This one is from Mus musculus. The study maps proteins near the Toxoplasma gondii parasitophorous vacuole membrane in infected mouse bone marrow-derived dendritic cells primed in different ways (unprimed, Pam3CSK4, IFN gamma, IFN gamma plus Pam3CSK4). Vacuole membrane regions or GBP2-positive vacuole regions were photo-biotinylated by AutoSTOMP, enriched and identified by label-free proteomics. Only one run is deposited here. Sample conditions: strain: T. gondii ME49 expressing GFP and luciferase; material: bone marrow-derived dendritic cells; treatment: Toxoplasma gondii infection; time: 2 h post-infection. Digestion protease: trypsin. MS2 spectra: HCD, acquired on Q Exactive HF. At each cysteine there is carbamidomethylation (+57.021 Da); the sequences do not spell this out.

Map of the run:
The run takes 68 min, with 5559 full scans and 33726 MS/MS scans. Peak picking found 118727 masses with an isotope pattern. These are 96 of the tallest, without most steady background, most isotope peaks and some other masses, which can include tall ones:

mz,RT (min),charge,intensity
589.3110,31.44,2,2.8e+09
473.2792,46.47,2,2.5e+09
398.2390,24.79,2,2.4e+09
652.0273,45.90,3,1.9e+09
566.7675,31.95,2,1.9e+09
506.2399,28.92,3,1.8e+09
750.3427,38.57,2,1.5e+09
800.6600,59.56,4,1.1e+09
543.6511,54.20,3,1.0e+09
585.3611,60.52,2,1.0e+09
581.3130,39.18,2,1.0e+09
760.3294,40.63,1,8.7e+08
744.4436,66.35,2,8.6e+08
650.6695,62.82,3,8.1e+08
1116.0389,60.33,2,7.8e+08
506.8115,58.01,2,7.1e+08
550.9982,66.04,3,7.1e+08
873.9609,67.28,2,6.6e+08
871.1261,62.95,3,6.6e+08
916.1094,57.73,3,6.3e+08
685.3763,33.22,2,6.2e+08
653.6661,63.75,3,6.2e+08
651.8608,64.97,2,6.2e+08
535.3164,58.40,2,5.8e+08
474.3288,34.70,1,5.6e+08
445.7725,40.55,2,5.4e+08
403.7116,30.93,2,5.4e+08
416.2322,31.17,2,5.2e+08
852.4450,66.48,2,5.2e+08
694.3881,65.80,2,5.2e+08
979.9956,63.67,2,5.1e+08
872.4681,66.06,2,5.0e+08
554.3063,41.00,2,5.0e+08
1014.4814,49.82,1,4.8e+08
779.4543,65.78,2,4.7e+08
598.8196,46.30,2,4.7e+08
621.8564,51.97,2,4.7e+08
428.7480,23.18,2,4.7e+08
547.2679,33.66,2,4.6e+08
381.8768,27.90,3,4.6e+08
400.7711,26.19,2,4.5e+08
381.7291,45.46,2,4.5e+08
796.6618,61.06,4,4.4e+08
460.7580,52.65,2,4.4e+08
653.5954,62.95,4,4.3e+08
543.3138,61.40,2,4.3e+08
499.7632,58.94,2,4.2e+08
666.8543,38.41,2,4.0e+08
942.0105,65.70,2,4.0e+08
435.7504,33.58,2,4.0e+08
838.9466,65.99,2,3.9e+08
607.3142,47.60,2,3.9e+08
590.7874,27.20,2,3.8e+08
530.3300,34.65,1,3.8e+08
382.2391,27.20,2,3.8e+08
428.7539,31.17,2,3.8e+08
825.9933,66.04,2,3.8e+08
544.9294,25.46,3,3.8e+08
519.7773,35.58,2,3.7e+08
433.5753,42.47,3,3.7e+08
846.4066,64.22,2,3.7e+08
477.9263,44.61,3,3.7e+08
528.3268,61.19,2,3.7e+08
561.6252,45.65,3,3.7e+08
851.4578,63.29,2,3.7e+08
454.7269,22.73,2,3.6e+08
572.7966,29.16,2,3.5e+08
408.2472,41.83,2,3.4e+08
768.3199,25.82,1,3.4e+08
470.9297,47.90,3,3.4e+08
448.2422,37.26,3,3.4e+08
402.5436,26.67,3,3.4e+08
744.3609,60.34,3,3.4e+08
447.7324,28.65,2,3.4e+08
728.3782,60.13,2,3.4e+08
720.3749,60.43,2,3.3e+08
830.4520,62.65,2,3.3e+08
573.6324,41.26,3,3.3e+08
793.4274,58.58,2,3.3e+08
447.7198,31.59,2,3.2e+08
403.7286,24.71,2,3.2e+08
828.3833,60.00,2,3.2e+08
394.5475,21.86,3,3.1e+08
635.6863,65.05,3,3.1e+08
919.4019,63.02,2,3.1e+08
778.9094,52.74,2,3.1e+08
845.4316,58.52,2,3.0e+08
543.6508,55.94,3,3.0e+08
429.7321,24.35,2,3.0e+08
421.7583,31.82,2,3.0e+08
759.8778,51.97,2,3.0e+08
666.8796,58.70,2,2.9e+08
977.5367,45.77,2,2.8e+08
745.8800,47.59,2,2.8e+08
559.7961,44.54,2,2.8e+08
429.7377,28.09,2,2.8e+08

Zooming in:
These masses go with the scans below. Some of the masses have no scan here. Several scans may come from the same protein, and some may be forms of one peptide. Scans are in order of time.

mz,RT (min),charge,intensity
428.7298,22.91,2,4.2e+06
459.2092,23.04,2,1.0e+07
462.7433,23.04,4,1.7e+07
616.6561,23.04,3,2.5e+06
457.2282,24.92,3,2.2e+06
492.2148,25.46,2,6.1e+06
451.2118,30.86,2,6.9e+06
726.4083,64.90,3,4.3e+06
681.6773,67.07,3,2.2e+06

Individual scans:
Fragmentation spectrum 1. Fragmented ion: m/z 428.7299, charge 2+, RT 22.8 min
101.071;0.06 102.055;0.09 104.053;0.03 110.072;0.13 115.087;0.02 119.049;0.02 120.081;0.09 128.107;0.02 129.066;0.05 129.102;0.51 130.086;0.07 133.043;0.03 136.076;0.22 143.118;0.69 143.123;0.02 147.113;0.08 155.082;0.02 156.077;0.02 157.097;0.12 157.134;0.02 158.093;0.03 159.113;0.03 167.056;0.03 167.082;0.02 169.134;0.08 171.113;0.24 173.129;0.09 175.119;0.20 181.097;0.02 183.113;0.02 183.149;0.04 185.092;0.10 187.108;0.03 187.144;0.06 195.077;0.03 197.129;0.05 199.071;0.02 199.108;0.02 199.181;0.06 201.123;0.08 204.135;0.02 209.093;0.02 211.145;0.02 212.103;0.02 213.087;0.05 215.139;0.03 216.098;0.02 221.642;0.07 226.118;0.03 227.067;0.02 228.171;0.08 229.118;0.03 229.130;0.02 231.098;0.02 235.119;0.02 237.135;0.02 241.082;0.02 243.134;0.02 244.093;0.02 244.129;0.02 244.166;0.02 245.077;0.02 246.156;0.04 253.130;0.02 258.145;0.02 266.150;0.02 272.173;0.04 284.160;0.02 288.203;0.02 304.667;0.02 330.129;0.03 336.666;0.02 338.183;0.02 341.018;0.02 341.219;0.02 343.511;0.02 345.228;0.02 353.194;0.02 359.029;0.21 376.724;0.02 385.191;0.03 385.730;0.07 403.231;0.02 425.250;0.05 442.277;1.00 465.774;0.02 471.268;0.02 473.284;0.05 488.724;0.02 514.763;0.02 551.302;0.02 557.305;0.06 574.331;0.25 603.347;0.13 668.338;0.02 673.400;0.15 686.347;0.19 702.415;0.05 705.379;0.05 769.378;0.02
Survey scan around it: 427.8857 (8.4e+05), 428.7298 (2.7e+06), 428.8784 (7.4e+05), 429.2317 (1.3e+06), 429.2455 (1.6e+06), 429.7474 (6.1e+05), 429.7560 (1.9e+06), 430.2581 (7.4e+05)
Interpreted peaks: 175.119 [y1] | 288.203 [y2] | 345.228 [y3] | 442.277 [y4] | 221.642 [y4++] | 557.305 [y5] | 686.347 [y6] | 171.113 [b2] | 158.093 [y1-NH3] | 425.250 [y4-NH3] | 668.338 [y6-H2O] | 143.118 [a2] | 102.055 [immonium E]
Leading candidate: AVEDPGIR
P(correct): 99%
Source protein: Stalled ribosome sensor GCN1 (Gcn1, E9PVA8)
Probable second peptide in the scan: SPVTNIAR (2+), giving 185.092 [b2] | 246.156 [y2] | 284.160 [b3] | 473.284 [y4] | 574.331 [y5] | 673.400 [y6]

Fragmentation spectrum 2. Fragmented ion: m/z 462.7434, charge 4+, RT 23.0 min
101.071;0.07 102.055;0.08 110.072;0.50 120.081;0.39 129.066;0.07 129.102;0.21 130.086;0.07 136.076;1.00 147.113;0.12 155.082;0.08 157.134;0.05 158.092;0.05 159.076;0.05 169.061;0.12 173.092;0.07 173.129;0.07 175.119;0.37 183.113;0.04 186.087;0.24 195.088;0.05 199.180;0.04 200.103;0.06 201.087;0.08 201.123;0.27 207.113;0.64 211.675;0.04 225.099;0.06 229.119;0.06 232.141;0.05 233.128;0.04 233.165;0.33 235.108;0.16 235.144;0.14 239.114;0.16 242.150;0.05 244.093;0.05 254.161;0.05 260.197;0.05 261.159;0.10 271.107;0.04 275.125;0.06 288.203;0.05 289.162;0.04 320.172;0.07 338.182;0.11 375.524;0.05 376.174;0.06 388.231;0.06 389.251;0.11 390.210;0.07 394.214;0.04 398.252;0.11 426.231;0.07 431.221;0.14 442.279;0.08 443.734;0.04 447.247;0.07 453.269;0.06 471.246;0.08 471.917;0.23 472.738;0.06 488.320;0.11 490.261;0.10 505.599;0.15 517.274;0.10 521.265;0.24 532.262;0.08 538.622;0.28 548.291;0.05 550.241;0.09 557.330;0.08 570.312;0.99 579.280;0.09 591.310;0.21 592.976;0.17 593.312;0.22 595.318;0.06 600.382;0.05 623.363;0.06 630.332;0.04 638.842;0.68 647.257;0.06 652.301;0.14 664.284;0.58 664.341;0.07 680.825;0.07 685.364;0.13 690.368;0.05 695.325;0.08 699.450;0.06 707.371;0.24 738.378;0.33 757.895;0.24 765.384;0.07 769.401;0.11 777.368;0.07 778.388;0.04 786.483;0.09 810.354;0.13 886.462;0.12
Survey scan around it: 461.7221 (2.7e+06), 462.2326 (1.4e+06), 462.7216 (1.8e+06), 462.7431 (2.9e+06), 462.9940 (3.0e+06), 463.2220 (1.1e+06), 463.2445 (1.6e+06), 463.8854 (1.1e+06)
Interpreted peaks: 175.119 [y1] | 288.203 [y2] | 389.251 [y3] | 488.320 [y4] | 886.462 [y8] | 443.734 [y8++] | 570.312 [y10++] | 638.842 [y11++] | 426.231 [y11+++] | 707.371 [y12++] | 471.917 [y12+++] | 757.895 [y13++] | 505.599 [y13+++] | 538.622 [y14+++] | 592.976 [y15+++] | 235.108 [b2] | 680.825 [b12++] | 158.092 [y1-NH3] | 630.332 [y11-NH3++] | 207.113 [a2] | 173.129 [internal VT-CO] | 183.113 [internal VT-H2O] | 201.123 [internal VT] | 239.114 [internal TH] | 254.161 [internal PR] | 275.125 [internal HH] | 320.172 [internal VTH-H2O] | 338.182 [internal VTH] | 376.174 [internal THH] | 652.301 [internal PRPEGD] | 102.055 [immonium E] | 110.072 [immonium H] | 136.076 [immonium Y] | 593.312 [y15+++ iso1]
Leading candidate: AYVTHHPRPEGDVTLR
P(correct): 99%
Source protein: MHC nonclassical class I Thy19.4 gene (H-2 d haplotype) (Q31204)

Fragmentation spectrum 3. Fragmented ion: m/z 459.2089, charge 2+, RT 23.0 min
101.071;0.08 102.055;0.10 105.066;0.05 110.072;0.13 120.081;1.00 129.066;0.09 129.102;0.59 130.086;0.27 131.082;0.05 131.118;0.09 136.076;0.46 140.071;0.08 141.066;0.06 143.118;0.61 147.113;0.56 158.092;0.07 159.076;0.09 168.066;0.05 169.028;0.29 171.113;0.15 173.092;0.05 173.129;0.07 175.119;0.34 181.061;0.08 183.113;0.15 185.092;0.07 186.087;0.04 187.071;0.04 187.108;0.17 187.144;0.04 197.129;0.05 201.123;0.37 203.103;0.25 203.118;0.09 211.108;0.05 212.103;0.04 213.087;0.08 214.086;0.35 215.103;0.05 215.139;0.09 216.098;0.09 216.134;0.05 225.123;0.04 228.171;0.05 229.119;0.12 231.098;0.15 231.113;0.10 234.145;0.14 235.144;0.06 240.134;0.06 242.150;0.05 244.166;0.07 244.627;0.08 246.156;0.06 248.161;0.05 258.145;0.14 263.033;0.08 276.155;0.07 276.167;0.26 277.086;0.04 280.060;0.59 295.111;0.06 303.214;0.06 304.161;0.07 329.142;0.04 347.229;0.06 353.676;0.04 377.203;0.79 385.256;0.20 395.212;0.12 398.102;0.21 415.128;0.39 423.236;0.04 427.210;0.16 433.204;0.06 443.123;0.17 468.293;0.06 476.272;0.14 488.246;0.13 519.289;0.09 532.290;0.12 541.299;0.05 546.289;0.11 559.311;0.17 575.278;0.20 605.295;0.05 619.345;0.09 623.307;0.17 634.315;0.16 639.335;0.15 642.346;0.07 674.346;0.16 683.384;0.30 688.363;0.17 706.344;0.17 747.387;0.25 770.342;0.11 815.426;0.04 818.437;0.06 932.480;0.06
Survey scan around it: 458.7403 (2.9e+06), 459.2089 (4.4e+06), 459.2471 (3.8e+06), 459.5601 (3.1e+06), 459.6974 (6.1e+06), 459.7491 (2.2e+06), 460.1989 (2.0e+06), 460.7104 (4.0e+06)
Interpreted peaks: 147.113 [y1] | 234.145 [y2] | 347.229 [y3] | 623.307 [y5] | 770.342 [y6] | 295.111 [b2] | 129.102 [y1-H2O] | 130.086 [y1-NH3] | 216.134 [y2-H2O] | 559.311 [y5-CH4SO] | 605.295 [y5-H2O] | 706.344 [y6-CH4SO] | 231.113 [b2-CH4SO] | 427.210 [prec-CH4SO++] | 102.055 [immonium E] | 120.081 [immonium F]
Leading candidate: FM[+15.9949]EM[+15.9949]LSK
P(correct): 99%
Source protein: AP-1 complex subunit beta-1 (Ap1b1, O35643)
Probable second peptide in the scan: TEDVNALDSEKR (3+), giving 175.119 [y1] | 231.098 [b2] | 303.214 [y2] | 519.289 [y4] | 634.315 [y5] | 818.437 [y7] | 932.480 [y8]

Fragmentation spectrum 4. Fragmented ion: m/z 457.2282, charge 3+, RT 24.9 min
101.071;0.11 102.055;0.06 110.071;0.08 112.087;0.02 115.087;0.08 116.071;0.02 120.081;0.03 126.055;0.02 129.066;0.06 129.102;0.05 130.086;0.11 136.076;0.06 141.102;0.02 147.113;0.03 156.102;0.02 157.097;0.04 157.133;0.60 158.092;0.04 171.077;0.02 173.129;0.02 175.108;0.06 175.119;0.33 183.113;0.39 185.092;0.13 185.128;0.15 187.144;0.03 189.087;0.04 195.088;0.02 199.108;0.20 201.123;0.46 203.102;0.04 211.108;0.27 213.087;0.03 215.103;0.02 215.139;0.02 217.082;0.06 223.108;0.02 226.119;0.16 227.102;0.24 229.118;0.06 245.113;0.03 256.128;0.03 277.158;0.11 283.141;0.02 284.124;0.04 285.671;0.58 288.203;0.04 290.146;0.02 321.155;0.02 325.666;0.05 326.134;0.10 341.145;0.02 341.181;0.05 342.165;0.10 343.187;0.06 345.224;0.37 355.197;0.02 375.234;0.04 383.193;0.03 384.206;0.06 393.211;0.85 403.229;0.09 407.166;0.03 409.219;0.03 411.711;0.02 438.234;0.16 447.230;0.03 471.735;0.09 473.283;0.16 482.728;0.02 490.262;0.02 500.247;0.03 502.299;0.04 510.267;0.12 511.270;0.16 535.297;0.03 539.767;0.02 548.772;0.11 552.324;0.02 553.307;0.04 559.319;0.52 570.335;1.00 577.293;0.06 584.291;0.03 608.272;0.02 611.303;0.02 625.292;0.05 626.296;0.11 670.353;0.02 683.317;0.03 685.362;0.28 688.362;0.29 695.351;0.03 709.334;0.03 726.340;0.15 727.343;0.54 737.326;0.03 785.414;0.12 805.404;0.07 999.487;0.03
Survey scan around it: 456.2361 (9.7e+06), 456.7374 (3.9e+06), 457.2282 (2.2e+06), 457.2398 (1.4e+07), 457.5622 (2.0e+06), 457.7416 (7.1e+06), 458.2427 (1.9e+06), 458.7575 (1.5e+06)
Interpreted peaks: 175.119 [y1] | 375.234 [y3] | 490.262 [y4] | 577.293 [y5] | 805.404 [y7] | 471.735 [y8++] | 999.487 [y9] | 500.247 [y9++] | 548.772 [y10++] | 584.291 [y11++] | 203.102 [b2] | 283.141 [b6++] | 158.092 [y1-NH3] | 539.767 [y10-H2O++] | 626.296 [y12-NH3++] | 185.092 [b2-H2O] | 256.128 [b3-H2O] | 175.108 [a2] | 110.071 [immonium H] | 112.087 [immonium R-NH3]
Leading candidate: TTAPGHDLSDTVR
P(correct): 90%
Source protein: Leucine-rich repeat and calponin homology domain-containing protein 1 (Lrch1, P62046)
Probable second peptide in the scan: GAPEGVIDR (2+), giving 129.066 [b2] | 226.119 [b3] | 290.146 [y2] | 403.229 [y3] | 502.299 [y4] | 559.319 [y5] | 688.362 [y6] | 785.414 [y7]

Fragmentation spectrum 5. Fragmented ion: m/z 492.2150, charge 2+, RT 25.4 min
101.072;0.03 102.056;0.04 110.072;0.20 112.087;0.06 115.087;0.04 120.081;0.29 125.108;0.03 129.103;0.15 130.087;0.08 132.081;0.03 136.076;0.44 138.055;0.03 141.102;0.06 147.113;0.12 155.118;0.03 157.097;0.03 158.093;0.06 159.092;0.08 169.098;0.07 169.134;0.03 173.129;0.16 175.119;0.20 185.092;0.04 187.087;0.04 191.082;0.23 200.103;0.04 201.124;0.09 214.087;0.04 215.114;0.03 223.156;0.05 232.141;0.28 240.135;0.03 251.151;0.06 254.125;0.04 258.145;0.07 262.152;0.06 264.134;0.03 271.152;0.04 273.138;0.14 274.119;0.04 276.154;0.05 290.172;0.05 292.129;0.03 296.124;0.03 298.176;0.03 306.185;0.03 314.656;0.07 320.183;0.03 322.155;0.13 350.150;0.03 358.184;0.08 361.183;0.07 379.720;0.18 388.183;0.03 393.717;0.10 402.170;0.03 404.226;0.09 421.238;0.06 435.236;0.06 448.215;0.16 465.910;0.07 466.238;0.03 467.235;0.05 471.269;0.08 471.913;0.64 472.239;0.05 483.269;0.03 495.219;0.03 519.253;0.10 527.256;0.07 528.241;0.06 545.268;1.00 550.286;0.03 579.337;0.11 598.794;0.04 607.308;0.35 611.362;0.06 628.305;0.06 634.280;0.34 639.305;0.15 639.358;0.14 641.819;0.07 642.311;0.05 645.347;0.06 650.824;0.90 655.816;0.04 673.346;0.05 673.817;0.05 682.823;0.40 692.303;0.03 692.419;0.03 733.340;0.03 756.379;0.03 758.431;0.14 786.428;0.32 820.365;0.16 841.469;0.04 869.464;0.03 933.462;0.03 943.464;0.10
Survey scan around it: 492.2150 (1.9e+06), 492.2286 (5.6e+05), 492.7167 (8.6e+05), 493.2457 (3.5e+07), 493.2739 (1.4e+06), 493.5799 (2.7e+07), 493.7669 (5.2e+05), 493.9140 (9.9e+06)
Interpreted peaks: 175.119 [y1] | 404.226 [y3] | 519.253 [y4] | 634.280 [y5] | 820.365 [y6] | 350.150 [b2] | 158.093 [y1-NH3] | 402.170 [y6-NH3++] | 322.155 [a2] | 101.072 [immonium Q] | 112.087 [immonium R-NH3] | 136.076 [immonium Y] | 159.092 [immonium W]
Leading candidate: YWDDQTR
P(correct): 90%
Source protein: MHC nonclassical class I Thy19.4 gene (H-2 d haplotype) (Q31204)

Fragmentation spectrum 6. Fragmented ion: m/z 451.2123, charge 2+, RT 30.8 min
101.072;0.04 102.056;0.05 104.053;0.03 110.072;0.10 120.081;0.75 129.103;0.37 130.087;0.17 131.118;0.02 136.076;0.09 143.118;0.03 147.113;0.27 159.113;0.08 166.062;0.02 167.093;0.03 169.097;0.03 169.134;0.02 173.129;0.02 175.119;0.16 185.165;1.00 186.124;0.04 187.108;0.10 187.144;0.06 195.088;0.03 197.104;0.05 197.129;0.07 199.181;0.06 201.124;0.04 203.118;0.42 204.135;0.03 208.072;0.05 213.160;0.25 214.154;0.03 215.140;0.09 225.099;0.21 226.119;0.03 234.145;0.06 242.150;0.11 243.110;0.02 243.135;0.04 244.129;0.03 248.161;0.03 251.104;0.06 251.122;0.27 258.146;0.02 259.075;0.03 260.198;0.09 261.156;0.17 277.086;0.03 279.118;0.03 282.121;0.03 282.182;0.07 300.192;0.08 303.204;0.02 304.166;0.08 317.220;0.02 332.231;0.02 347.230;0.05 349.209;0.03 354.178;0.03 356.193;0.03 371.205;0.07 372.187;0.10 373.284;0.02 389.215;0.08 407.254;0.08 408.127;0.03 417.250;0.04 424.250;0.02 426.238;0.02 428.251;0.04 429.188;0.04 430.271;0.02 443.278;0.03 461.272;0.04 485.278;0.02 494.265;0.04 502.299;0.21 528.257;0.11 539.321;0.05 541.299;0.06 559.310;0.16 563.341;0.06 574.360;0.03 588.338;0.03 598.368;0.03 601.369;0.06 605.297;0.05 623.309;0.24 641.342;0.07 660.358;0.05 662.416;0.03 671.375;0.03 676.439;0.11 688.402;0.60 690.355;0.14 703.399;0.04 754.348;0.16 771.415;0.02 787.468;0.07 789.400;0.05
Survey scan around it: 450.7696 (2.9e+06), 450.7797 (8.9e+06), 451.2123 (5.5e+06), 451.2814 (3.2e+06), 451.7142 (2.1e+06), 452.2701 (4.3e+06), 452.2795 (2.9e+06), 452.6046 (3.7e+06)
Against scan 3, this peptide measures about 15.99 Da lighter. The peaks in common include that scan's y1, y2, y3 and y5. Shifted by that mass: that scan's b2 to 279.118, y6 to 754.348.
Interpreted peaks: 147.113 [y1] | 234.145 [y2] | 347.230 [y3] | 494.265 [y4] | 623.309 [y5] | 754.348 [y6] | 279.118 [b2] | 129.103 [y1-H2O] | 130.087 [y1-NH3] | 559.310 [y5-CH4SO] | 605.297 [y5-H2O] | 690.355 [y6-CH4SO] | 251.122 [a2] | 408.127 [internal MEM[+15.9949]] | 102.056 [immonium E] | 104.053 [immonium M] | 120.081 [immonium F]
Leading candidate: FMEM[+15.9949]LSK
P(correct): 99%
Source protein: AP-1 complex subunit beta-1 (Ap1b1, O35643)
Probable second peptide in the scan: SHGFVILK (2+), giving 225.099 [b2] | 260.198 [y2] | 282.121 [b3] | 373.284 [y3] | 429.188 [b4] | 528.257 [b5] | 641.342 [b6] | 676.439 [y6]

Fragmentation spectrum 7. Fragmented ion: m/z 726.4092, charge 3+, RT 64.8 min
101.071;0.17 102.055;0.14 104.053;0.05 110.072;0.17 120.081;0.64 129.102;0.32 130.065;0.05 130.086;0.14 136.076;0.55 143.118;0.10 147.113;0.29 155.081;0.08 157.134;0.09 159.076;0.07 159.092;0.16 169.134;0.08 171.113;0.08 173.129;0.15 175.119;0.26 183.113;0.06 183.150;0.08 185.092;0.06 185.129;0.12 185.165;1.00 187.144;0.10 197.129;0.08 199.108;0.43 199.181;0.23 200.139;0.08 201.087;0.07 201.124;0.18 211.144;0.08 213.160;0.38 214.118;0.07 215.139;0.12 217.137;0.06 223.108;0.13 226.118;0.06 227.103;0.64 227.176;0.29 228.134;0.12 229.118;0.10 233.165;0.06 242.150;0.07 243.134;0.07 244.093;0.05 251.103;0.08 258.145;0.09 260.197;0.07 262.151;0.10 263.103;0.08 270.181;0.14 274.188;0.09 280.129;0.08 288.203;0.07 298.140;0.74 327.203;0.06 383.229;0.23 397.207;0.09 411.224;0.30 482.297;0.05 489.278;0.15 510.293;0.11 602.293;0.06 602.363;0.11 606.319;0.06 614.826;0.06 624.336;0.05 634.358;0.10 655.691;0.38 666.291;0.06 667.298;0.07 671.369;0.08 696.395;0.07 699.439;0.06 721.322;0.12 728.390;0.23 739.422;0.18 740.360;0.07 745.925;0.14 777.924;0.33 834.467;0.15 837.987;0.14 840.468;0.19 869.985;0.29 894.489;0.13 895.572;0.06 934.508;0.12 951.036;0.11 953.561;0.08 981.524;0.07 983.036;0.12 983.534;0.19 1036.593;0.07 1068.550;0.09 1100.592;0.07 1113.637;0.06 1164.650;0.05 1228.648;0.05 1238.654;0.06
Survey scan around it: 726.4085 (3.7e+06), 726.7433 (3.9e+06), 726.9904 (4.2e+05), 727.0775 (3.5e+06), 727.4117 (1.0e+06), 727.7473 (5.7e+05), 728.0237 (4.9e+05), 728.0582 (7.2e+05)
Interpreted peaks: 175.119 [y1] | 262.151 [y2] | 489.278 [y4] | 602.363 [y5] | 739.422 [y6] | 840.468 [y7] | 953.561 [y8] | 1100.592 [y9] | 1228.648 [y10] | 614.826 [y10++] | 671.369 [y11++] | 728.390 [y12++] | 777.924 [y13++] | 834.467 [y14++] | 869.985 [y15++] | 934.508 [y16++] | 983.036 [y17++] | 655.691 [y17+++] | 213.160 [b2] | 510.293 [b5] | 1036.593 [y9-CH4SO] | 1164.650 [y10-CH4SO] | 606.319 [y10-NH3++] | 696.395 [y12-CH4SO++] | 745.925 [y13-CH4SO++] | 837.987 [y15-CH4SO++] | 951.036 [y17-CH4SO++] | 185.165 [a2] | 482.297 [a5] | 280.129 [internal PEA-H2O] | 298.140 [internal PEA] | 327.203 [internal IVN] | 411.224 [internal IPEA] | 624.336 [internal PEAIVN] | 101.071 [immonium Q] | 102.055 [immonium E] | 104.053 [immonium M] | 110.072 [immonium H] | 983.534 [y17++ iso1]
Leading candidate: VIPEAIVNLQM[+15.9949]LTHLNLSR
P(correct): 99%
Source protein: Leucine-rich repeat and calponin homology domain-containing protein 1 (Lrch1, P62046)

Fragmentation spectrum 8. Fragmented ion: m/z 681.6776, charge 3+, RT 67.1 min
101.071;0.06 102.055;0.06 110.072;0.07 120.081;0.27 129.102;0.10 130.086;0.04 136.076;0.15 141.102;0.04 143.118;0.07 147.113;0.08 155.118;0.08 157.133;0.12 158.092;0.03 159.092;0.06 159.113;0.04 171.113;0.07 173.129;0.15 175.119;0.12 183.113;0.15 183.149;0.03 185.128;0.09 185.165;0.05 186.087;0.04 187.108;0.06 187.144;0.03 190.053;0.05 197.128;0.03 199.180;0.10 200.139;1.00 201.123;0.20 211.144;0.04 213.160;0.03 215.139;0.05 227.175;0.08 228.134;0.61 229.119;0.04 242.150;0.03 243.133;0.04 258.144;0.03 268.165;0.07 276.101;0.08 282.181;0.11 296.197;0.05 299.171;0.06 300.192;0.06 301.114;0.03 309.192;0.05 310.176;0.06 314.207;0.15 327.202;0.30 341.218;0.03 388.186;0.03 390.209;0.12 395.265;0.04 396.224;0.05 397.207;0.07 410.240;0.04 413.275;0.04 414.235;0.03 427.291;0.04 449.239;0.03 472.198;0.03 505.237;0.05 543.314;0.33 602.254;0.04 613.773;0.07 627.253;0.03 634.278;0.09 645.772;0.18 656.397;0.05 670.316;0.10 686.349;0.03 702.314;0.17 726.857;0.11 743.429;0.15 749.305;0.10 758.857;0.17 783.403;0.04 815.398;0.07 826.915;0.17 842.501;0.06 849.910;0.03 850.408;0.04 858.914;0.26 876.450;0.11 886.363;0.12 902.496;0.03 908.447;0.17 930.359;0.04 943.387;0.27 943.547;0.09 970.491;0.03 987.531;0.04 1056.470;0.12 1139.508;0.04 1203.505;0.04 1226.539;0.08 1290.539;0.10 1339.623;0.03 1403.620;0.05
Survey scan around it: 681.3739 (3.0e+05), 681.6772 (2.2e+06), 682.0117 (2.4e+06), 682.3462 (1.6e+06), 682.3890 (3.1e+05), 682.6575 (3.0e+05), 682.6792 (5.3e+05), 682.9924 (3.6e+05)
Interpreted peaks: 175.119 [y1] | 390.209 [y3] | 505.237 [y4] | 634.278 [y5] | 749.305 [y6] | 886.363 [y7] | 943.387 [y8] | 472.198 [y8++] | 1056.470 [y9] | 1203.505 [y10] | 602.254 [y10++] | 1290.539 [y11] | 645.772 [y11++] | 1403.620 [y12] | 702.314 [y12++] | 758.857 [y13++] | 815.398 [y14++] | 858.914 [y15++] | 908.447 [y16++] | 228.134 [b2] | 327.202 [b3] | 414.235 [b4] | 158.092 [y1-NH3] | 1139.508 [y10-CH4SO] | 1226.539 [y11-CH4SO] | 613.773 [y11-CH4SO++] | 1339.623 [y12-CH4SO] | 670.316 [y12-CH4SO++] | 726.857 [y13-CH4SO++] | 783.403 [y14-CH4SO++] | 826.915 [y15-CH4SO++] | 849.910 [y15-H2O++] | 850.408 [y15-NH3++] | 876.450 [y16-CH4SO++] | 309.192 [b3-H2O] | 310.176 [b3-NH3] | 396.224 [b4-H2O] | 397.207 [b4-NH3] | 200.139 [a2] | 143.118 [internal LG-CO] | 159.113 [internal VS-CO] | 171.113 [internal LG] | 173.129 [internal SL-CO] | 183.113 [internal SL-H2O] | 185.165 [internal LV-CO] | 187.108 [internal VS] | 199.180 [internal LL-CO] | 201.123 [internal SL] | 213.160 [internal LV] | 227.175 [internal LL] | 282.181 [internal LVS-H2O] | 296.197 [internal SLL-H2O] | 300.192 [internal LVS] | 314.207 [internal SLL] | 413.275 [internal LVSL] | 427.291 [internal SLLL] | 102.055 [immonium E] | 110.072 [immonium H]
Leading candidate: NLVSLLLSM[+15.9949]LGHDEDNTR
P(correct): 99%
Source protein: Stalled ribosome sensor GCN1 (Gcn1, E9PVA8)

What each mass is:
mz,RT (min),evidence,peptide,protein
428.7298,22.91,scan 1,AVEDPGIR,Gcn1
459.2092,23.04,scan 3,FM[+15.9949]EM[+15.9949]LSK,Ap1b1
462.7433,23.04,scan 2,AYVTHHPRPEGDVTLR,MHC nonclassical class I Thy19.4 gene (H-2 d haplotype) (Q31204)
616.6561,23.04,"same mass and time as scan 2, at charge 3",AYVTHHPRPEGDVTLR,MHC nonclassical class I Thy19.4 gene (H-2 d haplotype) (Q31204)
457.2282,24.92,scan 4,TTAPGHDLSDTVR,Lrch1
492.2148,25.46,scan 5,YWDDQTR,MHC nonclassical class I Thy19.4 gene (H-2 d haplotype) (Q31204)
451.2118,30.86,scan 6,FMEM[+15.9949]LSK,Ap1b1
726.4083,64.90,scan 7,VIPEAIVNLQM[+15.9949]LTHLNLSR,Lrch1
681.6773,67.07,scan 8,NLVSLLLSM[+15.9949]LGHDEDNTR,Gcn1

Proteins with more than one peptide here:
- Scans 1 and 8: 2 peptides of Stalled ribosome sensor GCN1 (Gcn1, E9PVA8). These scans cover residues 2394-2401 and 2426-2443 of its 2671 residues.
- Scans 2 and 5: 2 peptides of MHC nonclassical class I Thy19.4 gene (H-2 d haplotype) (Q31204). These scans cover residues 90-96 and 218-233 of its 346 residues.
- Scans 4 and 7: 2 peptides of Leucine-rich repeat and calponin homology domain-containing protein 1 (Lrch1, P62046). These scans cover residues 79-91 and 124-142 of its 709 residues.